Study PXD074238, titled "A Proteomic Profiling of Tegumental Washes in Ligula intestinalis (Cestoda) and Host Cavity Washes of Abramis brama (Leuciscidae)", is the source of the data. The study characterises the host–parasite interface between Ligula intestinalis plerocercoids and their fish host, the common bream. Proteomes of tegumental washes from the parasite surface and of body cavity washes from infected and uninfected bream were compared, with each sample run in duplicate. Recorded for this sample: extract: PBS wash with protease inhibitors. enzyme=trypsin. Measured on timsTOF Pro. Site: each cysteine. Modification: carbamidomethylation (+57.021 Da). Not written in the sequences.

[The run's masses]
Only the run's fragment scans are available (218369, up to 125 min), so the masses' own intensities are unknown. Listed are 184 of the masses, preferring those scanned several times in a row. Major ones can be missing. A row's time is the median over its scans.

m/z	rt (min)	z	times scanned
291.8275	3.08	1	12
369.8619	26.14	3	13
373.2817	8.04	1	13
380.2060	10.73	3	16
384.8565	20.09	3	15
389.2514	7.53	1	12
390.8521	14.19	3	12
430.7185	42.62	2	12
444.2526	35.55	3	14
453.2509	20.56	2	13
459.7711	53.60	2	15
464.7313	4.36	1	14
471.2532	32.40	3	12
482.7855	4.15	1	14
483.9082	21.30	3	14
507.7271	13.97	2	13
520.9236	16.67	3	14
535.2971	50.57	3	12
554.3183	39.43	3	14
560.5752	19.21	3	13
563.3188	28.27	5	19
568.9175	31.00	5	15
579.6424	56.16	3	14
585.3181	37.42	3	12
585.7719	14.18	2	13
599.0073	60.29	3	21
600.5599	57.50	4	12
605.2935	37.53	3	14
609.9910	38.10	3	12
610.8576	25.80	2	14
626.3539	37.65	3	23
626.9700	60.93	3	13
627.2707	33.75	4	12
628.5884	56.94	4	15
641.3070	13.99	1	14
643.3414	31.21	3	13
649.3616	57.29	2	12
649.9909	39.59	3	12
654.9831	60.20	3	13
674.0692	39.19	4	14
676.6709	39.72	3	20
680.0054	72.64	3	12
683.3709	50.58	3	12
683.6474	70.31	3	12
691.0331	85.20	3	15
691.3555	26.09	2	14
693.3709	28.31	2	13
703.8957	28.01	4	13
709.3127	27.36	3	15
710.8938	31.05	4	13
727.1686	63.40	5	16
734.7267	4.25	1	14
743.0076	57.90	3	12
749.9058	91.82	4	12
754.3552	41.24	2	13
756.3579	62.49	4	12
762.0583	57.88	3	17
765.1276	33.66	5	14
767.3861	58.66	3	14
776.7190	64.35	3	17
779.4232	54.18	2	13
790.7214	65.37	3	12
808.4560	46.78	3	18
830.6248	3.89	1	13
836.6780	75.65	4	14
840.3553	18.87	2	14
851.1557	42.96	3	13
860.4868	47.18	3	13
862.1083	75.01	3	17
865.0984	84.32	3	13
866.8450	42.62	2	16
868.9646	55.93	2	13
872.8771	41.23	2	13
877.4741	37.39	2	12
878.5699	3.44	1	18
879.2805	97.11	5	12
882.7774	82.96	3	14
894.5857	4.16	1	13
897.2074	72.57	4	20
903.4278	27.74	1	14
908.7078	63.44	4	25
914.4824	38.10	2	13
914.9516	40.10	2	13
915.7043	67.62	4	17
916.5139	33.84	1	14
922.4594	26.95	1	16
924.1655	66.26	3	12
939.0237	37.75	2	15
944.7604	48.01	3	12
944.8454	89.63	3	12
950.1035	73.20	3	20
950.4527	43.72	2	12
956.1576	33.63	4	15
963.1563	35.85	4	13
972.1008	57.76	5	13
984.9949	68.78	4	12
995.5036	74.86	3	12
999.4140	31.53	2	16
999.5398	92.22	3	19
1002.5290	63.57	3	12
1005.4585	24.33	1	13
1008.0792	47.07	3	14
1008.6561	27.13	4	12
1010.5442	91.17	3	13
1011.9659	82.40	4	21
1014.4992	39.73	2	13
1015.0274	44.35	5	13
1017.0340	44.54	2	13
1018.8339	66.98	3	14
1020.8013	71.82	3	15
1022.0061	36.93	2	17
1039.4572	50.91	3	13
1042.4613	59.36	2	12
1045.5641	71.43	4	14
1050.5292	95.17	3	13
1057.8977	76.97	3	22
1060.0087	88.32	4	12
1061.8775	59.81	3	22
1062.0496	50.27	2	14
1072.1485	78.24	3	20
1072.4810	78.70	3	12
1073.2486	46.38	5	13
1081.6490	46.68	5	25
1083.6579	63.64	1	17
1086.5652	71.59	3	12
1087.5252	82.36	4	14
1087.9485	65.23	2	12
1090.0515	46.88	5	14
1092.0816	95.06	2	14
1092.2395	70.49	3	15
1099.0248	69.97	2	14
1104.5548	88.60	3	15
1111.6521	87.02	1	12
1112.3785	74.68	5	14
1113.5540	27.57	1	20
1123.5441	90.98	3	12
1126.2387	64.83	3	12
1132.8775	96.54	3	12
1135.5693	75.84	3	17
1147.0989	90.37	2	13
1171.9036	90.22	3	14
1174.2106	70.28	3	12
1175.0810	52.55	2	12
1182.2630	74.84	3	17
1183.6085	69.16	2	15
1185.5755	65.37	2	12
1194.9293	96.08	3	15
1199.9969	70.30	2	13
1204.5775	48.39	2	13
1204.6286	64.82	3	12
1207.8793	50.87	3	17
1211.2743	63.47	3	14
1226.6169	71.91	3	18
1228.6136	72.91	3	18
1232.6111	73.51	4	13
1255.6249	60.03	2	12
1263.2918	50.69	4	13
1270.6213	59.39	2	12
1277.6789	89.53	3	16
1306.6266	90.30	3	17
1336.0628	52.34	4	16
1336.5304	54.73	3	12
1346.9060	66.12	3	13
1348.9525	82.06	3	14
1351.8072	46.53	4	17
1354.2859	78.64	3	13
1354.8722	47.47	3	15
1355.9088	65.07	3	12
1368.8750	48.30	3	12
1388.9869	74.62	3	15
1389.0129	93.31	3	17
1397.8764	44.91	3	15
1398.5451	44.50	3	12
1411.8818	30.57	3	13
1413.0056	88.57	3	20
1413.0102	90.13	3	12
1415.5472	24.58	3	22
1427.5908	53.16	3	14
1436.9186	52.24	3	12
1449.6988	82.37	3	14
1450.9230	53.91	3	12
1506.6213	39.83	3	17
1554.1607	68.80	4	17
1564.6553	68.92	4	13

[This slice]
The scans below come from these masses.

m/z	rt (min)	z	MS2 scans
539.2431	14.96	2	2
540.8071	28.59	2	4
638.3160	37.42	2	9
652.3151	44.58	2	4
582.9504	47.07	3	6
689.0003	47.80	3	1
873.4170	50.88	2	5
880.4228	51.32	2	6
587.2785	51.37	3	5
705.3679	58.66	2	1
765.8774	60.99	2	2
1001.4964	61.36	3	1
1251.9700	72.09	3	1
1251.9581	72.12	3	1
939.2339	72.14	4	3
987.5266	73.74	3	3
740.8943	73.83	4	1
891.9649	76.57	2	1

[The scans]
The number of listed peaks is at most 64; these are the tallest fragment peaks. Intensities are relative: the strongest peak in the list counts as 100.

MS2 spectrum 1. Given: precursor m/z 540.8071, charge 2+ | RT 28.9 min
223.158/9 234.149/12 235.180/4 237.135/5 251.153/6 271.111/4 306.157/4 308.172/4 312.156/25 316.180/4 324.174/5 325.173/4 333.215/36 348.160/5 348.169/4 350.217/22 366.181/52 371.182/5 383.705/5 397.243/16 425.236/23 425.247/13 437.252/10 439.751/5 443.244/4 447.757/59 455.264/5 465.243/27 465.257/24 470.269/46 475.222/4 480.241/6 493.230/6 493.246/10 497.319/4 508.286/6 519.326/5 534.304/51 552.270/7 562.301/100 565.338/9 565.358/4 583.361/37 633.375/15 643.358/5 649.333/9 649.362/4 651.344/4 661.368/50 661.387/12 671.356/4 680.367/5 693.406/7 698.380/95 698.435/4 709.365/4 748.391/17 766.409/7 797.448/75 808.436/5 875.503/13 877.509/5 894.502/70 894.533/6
Top candidate: SVPVDIHVSK (prob. 0.99)
Annotation: 234.149 [y2] | 333.215 [y3] | 470.269 [y4] | 583.361 [y5] | 698.380 [y6] | 797.448 [y7] | 894.502 [y8] | 447.757 [y8++] | 748.391 [b7] | 565.338 [y5-H2O] | 680.367 [y6-H2O] | 480.241 [b5-H2O] | 237.135 [int HV] | 312.156 [int PVD] | 350.217 [int IHV] | 425.236 [int PVDI] | 437.252 [int IHVS] | 465.243 [int VDIH] | 661.368 [int PVDIHV]

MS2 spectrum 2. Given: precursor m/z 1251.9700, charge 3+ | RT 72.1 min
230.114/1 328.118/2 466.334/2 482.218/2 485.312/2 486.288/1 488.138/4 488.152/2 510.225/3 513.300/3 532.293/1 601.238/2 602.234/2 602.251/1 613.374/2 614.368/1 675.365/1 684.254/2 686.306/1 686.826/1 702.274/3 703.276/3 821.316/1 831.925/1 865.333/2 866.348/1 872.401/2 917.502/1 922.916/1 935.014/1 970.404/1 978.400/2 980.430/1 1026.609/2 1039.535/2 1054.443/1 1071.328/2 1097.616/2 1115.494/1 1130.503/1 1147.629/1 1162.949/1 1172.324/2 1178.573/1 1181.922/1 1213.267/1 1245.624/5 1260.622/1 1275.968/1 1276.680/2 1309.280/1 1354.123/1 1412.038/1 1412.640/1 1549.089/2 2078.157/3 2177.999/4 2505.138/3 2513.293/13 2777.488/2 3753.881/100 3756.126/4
Top candidate: DPDCLTYLYYSAVDPIRDTNSGLVGPLLICKPK (prob. 0.60); alternatively something unlisted (prob. 0.40)
Annotation: 532.293 [y4] | 2078.157 [y19] | 328.118 [b3] | 488.138 [b4] | 601.238 [b5] | 702.274 [b6] | 865.333 [b7] | 684.254 [b6-H2O] | 3753.881 [p]

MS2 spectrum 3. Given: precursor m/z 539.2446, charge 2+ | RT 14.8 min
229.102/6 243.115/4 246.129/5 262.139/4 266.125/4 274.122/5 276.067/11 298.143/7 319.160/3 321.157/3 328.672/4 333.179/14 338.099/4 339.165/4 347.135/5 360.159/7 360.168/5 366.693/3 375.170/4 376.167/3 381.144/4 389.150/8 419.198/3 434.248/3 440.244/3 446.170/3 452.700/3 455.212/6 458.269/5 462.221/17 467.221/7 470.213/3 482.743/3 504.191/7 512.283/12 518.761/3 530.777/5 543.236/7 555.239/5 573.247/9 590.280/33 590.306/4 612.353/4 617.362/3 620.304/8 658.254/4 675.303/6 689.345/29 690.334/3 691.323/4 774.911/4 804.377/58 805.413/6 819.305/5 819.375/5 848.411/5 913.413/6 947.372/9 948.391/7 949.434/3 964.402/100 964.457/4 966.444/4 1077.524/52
Top candidate: ICDVQEADK (prob. 0.99)
Annotation: 262.139 [y2] | 333.179 [y3] | 462.221 [y4] | 590.280 [y5] | 689.345 [y6] | 804.377 [y7] | 964.402 [y8] | 274.122 [b2] | 389.150 [b3] | 573.247 [y5-NH3] | 947.372 [y8-NH3] | 470.213 [b4-H2O] | 246.129 [a2] | 276.067 [int CD]

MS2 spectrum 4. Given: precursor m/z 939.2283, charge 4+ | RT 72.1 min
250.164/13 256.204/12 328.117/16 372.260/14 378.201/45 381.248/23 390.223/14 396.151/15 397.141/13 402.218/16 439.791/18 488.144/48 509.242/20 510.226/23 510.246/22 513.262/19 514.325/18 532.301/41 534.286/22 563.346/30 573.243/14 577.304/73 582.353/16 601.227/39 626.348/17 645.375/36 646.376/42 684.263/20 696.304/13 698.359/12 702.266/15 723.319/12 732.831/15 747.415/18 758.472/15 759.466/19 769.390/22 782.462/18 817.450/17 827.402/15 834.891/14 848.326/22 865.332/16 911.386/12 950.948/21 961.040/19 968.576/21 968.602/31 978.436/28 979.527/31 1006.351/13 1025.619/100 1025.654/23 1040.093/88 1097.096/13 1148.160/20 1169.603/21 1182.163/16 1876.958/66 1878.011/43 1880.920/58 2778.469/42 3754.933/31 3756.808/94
Top candidate: DPDCLTYLYYSAVDPIRDTNSGLVGPLLICKPK (prob. 0.90)
Annotation: 372.260 [y3] | 532.301 [y4] | 645.375 [y5] | 758.472 [y6] | 968.602 [y8] | 1025.619 [y9] | 1097.096 [y20++] | 1182.163 [y22++] | 817.450 [y23+++] | 328.117 [b3] | 488.144 [b4] | 601.227 [b5] | 702.266 [b6] | 865.332 [b7] | 978.436 [b8] | 684.263 [b6-H2O] | 378.201 [int LTY] | 381.248 [int GPLL] | 402.218 [int ICK]

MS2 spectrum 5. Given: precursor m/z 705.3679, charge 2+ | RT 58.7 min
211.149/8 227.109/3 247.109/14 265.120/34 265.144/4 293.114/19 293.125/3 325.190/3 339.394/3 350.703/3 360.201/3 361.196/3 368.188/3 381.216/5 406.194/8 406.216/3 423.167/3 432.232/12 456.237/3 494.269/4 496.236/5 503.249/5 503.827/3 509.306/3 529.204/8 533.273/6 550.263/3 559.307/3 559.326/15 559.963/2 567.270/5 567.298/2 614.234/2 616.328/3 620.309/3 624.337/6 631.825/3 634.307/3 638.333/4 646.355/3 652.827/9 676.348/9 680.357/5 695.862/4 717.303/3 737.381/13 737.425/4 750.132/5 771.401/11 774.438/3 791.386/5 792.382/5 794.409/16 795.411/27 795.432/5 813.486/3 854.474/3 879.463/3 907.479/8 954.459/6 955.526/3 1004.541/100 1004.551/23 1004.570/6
Top candidate: EYLPIGGLADFSK (prob. 0.99)
Annotation: 381.216 [y3] | 496.236 [y4] | 567.270 [y5] | 680.357 [y6] | 737.381 [y7] | 794.409 [y8] | 907.479 [y9] | 1004.541 [y10] | 559.307 [y11++] | 293.114 [b2] | 406.194 [b3] | 503.249 [b4] | 616.328 [b5] | 494.269 [y10-NH3++] | 265.120 [a2] | 509.306 [int PIGGLA]

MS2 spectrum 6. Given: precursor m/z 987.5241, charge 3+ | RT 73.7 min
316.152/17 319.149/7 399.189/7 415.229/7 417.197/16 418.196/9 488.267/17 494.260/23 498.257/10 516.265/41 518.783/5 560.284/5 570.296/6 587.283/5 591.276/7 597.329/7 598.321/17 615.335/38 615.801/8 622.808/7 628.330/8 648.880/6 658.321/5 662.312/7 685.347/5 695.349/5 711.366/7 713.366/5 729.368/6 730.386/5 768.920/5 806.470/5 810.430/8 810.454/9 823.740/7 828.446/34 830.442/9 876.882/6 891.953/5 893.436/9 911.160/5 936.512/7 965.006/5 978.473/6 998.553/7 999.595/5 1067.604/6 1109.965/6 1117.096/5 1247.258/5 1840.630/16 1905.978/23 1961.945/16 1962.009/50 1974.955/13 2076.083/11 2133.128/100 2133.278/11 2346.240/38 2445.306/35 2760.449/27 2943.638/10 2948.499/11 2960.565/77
Top candidate: SITDVVNVGIGGSDLGPLMVTEALKPYSK (prob. 0.90)
Annotation: 494.260 [y4] | 806.470 [y7] | 518.783 [y9++] | 1905.978 [y18] | 2076.083 [y20] | 2133.128 [y21] | 2346.240 [y23] | 2445.306 [y24] | 2760.449 [y27] | 417.197 [b4] | 516.265 [b5] | 615.335 [b6] | 729.368 [b7] | 828.446 [b8] | 998.553 [b10] | 730.386 [y13-NH3++] | 399.189 [b4-H2O] | 498.257 [b5-H2O] | 597.329 [b6-H2O] | 711.366 [b7-H2O] | 810.430 [b8-H2O] | 488.267 [a5] | 2960.565 [p] | 316.152 [int TDV]

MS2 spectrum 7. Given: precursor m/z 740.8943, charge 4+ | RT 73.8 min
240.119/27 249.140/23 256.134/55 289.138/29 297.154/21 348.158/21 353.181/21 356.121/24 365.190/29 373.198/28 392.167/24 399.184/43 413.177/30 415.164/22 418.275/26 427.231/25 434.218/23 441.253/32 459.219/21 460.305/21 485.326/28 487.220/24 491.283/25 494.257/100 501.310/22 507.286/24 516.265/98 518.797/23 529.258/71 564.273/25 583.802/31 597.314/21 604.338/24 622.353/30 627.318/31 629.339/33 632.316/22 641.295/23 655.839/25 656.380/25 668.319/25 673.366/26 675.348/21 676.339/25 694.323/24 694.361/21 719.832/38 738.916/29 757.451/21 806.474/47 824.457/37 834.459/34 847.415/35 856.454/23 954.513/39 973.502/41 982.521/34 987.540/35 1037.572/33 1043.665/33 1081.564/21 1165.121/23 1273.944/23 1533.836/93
Same neutral mass as scan 6, at another charge and at about the same time. Recurring here: that scan's b5, y4 and y7.
Top candidate: SITDVVNVGIGGSDLGPLMVTEALKPYSK (prob. 0.90)
Annotation: 494.257 [y4] | 622.353 [y5] | 806.474 [y7] | 518.797 [y9++] | 738.916 [y13++] | 1533.836 [y14] | 516.265 [b5] | 604.338 [y5-H2O] | 973.502 [y19-NH3++] | 1165.121 [y23-NH3++] | 399.184 [b4-H2O] | 597.314 [b6-H2O] | 1037.572 [b11-H2O] | 441.253 [int PLMV]

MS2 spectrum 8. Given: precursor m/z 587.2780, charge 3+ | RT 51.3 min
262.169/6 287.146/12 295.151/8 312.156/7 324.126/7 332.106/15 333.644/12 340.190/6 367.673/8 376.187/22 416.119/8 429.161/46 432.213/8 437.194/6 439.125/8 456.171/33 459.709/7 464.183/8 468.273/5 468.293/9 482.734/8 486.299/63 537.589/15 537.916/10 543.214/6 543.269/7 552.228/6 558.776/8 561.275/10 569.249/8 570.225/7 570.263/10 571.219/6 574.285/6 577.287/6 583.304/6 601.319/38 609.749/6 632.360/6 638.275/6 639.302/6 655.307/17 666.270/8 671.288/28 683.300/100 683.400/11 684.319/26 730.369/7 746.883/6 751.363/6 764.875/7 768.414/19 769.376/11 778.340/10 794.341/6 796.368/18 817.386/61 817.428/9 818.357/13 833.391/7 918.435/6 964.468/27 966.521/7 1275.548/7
Top candidate: unassigned

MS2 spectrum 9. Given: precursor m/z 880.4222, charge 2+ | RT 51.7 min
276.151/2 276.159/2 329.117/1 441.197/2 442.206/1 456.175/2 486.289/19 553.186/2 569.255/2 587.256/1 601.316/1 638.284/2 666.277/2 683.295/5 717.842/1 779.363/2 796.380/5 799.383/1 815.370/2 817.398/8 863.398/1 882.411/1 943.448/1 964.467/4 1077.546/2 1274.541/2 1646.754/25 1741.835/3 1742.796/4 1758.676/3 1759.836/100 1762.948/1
Top candidate: not identified

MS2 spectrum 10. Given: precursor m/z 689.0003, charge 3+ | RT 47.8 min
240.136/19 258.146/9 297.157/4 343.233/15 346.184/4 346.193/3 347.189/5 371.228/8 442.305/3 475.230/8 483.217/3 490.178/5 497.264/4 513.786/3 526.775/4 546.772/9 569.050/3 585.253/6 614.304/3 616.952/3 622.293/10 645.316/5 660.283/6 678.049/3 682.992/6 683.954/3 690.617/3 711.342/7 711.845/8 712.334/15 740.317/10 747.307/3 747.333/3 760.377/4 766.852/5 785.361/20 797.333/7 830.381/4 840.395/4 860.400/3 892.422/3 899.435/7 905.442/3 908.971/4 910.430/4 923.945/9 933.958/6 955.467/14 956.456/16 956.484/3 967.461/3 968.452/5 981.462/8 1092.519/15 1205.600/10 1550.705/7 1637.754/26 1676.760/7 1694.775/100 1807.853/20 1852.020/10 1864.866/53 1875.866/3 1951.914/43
Top candidate: LSGLGSETDIHGLYFEGNR (prob. 0.99)
Annotation: 346.184 [y3] | 475.230 [y4] | 622.293 [y5] | 785.361 [y6] | 955.467 [y8] | 1092.519 [y9] | 546.772 [y9++] | 1205.600 [y10] | 711.342 [y12++] | 1550.705 [y13] | 1637.754 [y14] | 1694.775 [y15] | 1807.853 [y16] | 1864.866 [y17] | 1951.914 [y18] | 258.146 [b3] | 371.228 [b4] | 860.400 [b9] | 766.852 [y13-H2O++] | 1676.760 [y15-H2O] | 923.945 [y17-H2O++] | 967.461 [y18-H2O++] | 240.136 [b3-H2O] | 497.264 [b6-H2O] | 343.233 [a4] | 682.992 [p-H2O+++] | 711.845 [y12++ isotope]

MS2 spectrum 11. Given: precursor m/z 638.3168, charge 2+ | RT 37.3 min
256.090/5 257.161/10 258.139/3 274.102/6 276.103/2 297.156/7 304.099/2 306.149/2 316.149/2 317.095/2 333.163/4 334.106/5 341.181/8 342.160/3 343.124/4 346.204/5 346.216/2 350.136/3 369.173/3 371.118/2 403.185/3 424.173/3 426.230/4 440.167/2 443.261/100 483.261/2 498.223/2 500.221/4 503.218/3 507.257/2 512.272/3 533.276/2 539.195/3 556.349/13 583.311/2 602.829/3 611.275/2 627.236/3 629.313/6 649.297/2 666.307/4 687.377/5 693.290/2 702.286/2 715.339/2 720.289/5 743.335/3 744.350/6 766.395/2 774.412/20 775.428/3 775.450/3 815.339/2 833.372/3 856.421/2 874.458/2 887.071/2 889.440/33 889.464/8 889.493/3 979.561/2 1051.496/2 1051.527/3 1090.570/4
Top candidate: GESIDSMIPAQK (prob. 0.99)
Annotation: 346.204 [y3] | 443.261 [y4] | 556.349 [y5] | 687.377 [y6] | 774.412 [y7] | 889.440 [y8] | 274.102 [b3] | 720.289 [b7] | 833.372 [b8] | 257.161 [y2-H2O] | 426.230 [y4-NH3] | 256.090 [b3-H2O] | 369.173 [b4-H2O] | 702.286 [b7-H2O] | 629.313 [p-H2O++] | 297.156 [int PAQ] | 316.149 [int SID] | 334.106 [int DSM]

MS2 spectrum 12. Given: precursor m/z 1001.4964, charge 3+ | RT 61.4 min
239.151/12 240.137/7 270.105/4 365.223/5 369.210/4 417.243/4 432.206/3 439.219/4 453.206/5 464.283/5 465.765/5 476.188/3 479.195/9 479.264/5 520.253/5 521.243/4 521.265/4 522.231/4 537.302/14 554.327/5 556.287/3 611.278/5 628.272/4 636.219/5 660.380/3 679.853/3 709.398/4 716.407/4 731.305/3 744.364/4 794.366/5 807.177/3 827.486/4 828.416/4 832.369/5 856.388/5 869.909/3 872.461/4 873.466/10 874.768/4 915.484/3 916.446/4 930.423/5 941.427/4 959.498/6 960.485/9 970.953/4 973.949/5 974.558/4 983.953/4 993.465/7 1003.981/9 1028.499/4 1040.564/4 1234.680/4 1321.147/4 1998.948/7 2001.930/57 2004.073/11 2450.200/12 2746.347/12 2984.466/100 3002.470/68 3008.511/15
Top candidate: unknown

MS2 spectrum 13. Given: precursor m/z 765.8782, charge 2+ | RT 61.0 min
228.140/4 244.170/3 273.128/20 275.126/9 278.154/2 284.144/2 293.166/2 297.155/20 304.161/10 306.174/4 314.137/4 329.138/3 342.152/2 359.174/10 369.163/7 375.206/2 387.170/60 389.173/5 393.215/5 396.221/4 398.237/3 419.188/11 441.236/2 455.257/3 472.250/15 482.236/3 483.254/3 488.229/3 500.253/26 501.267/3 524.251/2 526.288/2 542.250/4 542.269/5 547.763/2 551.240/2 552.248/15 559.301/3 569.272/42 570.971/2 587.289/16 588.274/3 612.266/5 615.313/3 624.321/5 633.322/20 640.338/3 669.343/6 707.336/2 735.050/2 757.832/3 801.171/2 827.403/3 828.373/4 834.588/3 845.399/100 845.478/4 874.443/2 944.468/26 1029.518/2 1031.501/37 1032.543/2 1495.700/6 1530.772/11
Top candidate: (fo)-MINLSVPDTIDER (prob. 0.90)
Annotation: 304.161 [y2] | 419.188 [y3] | 633.322 [y5] | 845.399 [y7] | 944.468 [y8] | 1031.501 [y9] | 273.128 [b2] | 387.170 [b3] | 500.253 [b4] | 587.289 [b5] | 615.313 [y5-H2O] | 828.373 [y7-NH3] | 369.163 [b3-H2O] | 569.272 [b5-H2O] | 359.174 [a3] | 314.137 [int PDT]

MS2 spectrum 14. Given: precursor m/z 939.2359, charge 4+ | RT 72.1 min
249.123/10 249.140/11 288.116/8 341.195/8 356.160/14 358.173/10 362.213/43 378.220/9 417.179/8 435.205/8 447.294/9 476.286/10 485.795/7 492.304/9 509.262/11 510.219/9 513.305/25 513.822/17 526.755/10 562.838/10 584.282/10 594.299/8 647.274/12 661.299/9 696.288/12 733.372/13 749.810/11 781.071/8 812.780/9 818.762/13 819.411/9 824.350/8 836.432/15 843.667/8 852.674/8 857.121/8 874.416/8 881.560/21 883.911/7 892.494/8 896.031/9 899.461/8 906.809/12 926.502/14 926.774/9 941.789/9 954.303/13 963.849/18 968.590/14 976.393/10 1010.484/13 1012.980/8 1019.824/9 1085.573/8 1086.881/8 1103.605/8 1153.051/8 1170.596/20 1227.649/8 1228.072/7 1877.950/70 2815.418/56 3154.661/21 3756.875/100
Top candidate: DPDCLTYLYYSAVDPIRDTNSGLVGPLLICKPK (prob. 0.60); alternatively something unlisted (prob. 0.40)
Annotation: 968.590 [y8] | 513.305 [y9++] | 562.838 [y10++] | 963.849 [y26+++] | 476.286 [y8-NH3++] | 1012.980 [b17-H2O++]

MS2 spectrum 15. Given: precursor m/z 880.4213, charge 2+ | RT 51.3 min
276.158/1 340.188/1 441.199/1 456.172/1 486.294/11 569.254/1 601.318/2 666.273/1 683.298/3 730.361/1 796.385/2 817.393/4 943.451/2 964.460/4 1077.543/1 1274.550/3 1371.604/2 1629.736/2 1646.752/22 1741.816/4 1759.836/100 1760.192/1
Top candidate: no peptide assigned

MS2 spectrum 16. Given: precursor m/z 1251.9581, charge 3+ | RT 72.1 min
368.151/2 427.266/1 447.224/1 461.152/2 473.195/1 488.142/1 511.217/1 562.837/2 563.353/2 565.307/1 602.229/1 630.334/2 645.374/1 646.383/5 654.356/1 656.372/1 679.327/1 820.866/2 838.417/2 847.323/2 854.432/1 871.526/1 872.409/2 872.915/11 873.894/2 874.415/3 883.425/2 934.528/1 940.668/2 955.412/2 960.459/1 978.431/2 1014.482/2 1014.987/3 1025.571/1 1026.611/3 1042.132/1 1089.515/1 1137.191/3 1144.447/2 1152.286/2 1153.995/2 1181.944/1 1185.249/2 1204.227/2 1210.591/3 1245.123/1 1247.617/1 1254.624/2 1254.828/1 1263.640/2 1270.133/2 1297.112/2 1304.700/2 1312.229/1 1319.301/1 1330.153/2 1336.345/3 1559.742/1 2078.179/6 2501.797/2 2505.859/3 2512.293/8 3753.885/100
Same neutral mass as scan 4, in a different charge state and at about the same time. Recurring here: that scan's b4, b8 and y5.
Top candidate: DPDCLTYLYYSAVDPIRDTNSGLVGPLLICKPK (prob. 0.60); alternatively something unlisted (prob. 0.40)
Annotation: 645.374 [y5] | 562.837 [y10++] | 934.528 [y17++] | 2078.179 [y19] | 488.142 [b4] | 978.431 [b8] | 847.323 [b7-H2O] | 3753.885 [p]

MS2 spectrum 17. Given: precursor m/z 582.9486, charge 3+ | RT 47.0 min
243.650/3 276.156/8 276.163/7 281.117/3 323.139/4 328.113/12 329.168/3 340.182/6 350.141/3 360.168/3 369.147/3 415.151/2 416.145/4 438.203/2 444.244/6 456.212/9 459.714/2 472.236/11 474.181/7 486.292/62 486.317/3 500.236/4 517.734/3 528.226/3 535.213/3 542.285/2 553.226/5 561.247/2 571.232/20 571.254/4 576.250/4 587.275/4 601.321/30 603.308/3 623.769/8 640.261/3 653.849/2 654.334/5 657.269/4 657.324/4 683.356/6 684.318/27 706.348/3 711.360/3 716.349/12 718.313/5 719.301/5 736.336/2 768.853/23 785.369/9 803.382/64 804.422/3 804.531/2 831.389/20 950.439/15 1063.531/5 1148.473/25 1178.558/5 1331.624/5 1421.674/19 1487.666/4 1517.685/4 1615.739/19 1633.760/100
Top candidate: IPDDQNLFSDDPLEK selected as M+1 (prob. 0.50); alternatively IPDDQN(deam)LFSDDPLEK (prob. 0.45)
Annotation for the first candidate: 276.156 [y2] | 486.292 [y4] | 243.650 [y4++] | 601.321 [y5] | 716.349 [y6] | 803.382 [y7] | 950.439 [y8] | 1063.531 [y9] | 785.369 [y7-H2O] | 1517.685 [y13-H2O] | 328.113 [int PDD]

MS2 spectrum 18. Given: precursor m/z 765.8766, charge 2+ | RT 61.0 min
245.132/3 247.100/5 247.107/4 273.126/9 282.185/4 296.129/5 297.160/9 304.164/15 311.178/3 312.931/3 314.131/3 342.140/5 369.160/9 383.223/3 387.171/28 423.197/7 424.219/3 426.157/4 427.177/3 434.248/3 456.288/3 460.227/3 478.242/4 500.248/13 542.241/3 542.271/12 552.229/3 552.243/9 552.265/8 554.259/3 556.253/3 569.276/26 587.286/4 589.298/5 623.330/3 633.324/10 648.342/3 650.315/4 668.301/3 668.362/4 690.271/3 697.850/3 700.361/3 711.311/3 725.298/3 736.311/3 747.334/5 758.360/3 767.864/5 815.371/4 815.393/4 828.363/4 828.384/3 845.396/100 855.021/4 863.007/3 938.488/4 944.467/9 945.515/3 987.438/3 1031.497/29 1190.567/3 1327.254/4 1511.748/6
Same precursor as scan 13 and at about the same time. The peaks in common include that scan's b3, b4, b5, y2, y5, y7, y8 and y9.
Top candidate: (fo)-MINLSVPDTIDER (prob. 0.85); alternatively something unlisted (prob. 0.15)
Annotation: 304.164 [y2] | 633.324 [y5] | 845.396 [y7] | 423.197 [y7++] | 944.467 [y8] | 1031.497 [y9] | 273.126 [b2] | 387.171 [b3] | 500.248 [b4] | 587.286 [b5] | 828.363 [y7-NH3] | 369.160 [b3-H2O] | 569.276 [b5-H2O] | 245.132 [a2] | 542.241 [int PDTID]

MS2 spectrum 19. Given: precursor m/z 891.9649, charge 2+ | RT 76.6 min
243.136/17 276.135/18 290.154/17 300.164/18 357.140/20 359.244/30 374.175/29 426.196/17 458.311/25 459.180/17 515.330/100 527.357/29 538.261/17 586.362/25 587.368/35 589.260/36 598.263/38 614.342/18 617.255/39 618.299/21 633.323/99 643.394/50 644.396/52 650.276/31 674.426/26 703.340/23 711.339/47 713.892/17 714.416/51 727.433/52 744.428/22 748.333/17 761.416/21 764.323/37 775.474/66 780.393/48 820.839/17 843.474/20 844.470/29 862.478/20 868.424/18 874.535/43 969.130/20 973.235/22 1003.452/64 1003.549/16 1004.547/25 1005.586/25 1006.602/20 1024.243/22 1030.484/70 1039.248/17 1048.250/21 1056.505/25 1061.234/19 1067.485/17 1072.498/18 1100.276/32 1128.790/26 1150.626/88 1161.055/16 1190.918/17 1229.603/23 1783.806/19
Top candidate: LTGKDVIFEFPEFQL (prob. 0.90)
Annotation: 633.323 [y5] | 780.393 [y6] | 1056.505 [y8] | 614.342 [b6] | 727.433 [b7] | 1003.549 [b9] | 1150.626 [b10] | 243.136 [y2-NH3]

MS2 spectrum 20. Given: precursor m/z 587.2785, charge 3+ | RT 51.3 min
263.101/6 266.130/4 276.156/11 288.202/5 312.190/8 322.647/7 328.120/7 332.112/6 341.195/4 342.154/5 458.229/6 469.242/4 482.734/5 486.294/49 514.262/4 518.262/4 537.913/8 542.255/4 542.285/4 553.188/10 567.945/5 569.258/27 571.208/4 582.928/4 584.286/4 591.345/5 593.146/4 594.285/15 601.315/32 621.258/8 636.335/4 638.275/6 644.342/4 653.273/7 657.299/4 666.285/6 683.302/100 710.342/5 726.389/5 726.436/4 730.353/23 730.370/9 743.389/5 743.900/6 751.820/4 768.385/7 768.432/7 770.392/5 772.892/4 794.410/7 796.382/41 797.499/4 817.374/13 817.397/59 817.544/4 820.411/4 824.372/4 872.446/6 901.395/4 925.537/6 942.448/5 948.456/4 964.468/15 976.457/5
Top candidate: none found

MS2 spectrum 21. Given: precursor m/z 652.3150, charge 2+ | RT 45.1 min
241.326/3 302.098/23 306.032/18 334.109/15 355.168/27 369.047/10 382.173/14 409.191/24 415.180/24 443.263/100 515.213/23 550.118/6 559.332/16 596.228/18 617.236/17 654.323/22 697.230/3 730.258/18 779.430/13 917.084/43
Top candidate: (fo)-GESIDSMIPAQK (prob. 0.40); alternatively something unlisted (prob. 0.60)
Annotation: 443.263 [y4] | 302.098 [b3] | 415.180 [b4] | 617.236 [b6] | 730.258 [b7-H2O] | 334.109 [int DSM]

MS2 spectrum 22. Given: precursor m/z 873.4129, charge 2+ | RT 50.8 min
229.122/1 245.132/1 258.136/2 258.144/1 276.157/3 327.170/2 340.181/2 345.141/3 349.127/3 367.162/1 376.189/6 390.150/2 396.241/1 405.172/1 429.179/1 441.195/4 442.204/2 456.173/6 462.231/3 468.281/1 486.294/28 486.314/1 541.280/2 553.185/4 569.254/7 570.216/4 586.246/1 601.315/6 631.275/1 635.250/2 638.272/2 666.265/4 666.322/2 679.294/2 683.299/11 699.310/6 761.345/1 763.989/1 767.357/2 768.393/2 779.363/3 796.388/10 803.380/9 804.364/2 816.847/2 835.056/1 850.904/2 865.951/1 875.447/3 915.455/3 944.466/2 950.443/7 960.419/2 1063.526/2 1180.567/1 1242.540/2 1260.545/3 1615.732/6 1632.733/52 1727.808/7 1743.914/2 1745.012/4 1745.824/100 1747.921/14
Top candidate: IPDDQNLFSDDPLEK (prob. 0.99)
Annotation: 276.157 [y2] | 486.294 [y4] | 601.315 [y5] | 803.380 [y7] | 950.443 [y8] | 1063.526 [y9] | 1632.733 [y14] | 441.195 [b4] | 569.254 [b5] | 683.299 [b6] | 796.388 [b7] | 1260.545 [b11] | 258.144 [y2-H2O] | 468.281 [y4-H2O] | 699.310 [y6-NH3] | 1615.732 [y14-NH3] | 666.265 [b6-NH3] | 779.363 [b7-NH3] | 1242.540 [b11-H2O] | 1745.824 [p] | 456.173 [int PDDQ] | 462.231 [int NLFS] | 570.216 [int PDDQN]

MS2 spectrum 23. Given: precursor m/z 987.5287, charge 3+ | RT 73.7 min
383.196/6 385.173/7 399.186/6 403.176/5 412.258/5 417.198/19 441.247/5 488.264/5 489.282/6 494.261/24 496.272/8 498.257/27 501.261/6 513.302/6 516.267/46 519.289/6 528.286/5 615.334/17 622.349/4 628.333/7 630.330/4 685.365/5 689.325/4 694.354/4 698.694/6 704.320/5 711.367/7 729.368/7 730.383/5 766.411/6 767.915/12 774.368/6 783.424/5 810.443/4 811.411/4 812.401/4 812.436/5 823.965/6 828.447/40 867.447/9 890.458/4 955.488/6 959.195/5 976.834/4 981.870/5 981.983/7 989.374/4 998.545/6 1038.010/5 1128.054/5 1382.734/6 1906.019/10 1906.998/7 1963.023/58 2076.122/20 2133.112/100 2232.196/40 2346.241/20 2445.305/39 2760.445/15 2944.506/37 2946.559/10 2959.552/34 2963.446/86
Same precursor as scan 6 and at about the same time. Shared peaks include that scan's b8, b10, y4, y20, y21, y23, y24 and y27.
Top candidate: SITDVVNVGIGGSDLGPLMVTEALKPYSK (prob. 0.90)
Annotation: 494.261 [y4] | 823.965 [y15++] | 1963.023 [y19] | 2076.122 [y20] | 2133.112 [y21] | 2232.196 [y22] | 2346.241 [y23] | 2445.305 [y24] | 2760.445 [y27] | 417.198 [b4] | 516.267 [b5] | 615.334 [b6] | 828.447 [b8] | 998.545 [b10] | 399.186 [b4-H2O] | 498.257 [b5-H2O] | 711.367 [b7-H2O] | 810.443 [b8-H2O] | 1906.998 [b20-H2O] | 412.258 [int VVNV]

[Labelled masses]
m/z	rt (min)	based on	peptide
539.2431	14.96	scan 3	ICDVQEADK
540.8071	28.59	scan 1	SVPVDIHVSK
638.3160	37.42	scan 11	GESIDSMIPAQK
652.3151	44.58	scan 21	(fo)-GESIDSMIPAQK (only a guess)
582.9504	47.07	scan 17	IPDDQNLFSDDPLEK selected as M+1 (uncertain)
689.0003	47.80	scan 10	LSGLGSETDIHGLYFEGNR
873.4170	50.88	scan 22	IPDDQNLFSDDPLEK
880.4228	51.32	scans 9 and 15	unlabelled
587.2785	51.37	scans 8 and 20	unlabelled
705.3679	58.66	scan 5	EYLPIGGLADFSK
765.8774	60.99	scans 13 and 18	(fo)-MINLSVPDTIDER
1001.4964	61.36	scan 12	unlabelled
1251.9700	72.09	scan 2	DPDCLTYLYYSAVDPIRDTNSGLVGPLLICKPK (uncertain)
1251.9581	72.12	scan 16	DPDCLTYLYYSAVDPIRDTNSGLVGPLLICKPK (uncertain)
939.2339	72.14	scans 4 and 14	DPDCLTYLYYSAVDPIRDTNSGLVGPLLICKPK
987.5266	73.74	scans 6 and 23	SITDVVNVGIGGSDLGPLMVTEALKPYSK
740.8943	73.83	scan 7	SITDVVNVGIGGSDLGPLMVTEALKPYSK
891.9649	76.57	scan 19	LTGKDVIFEFPEFQL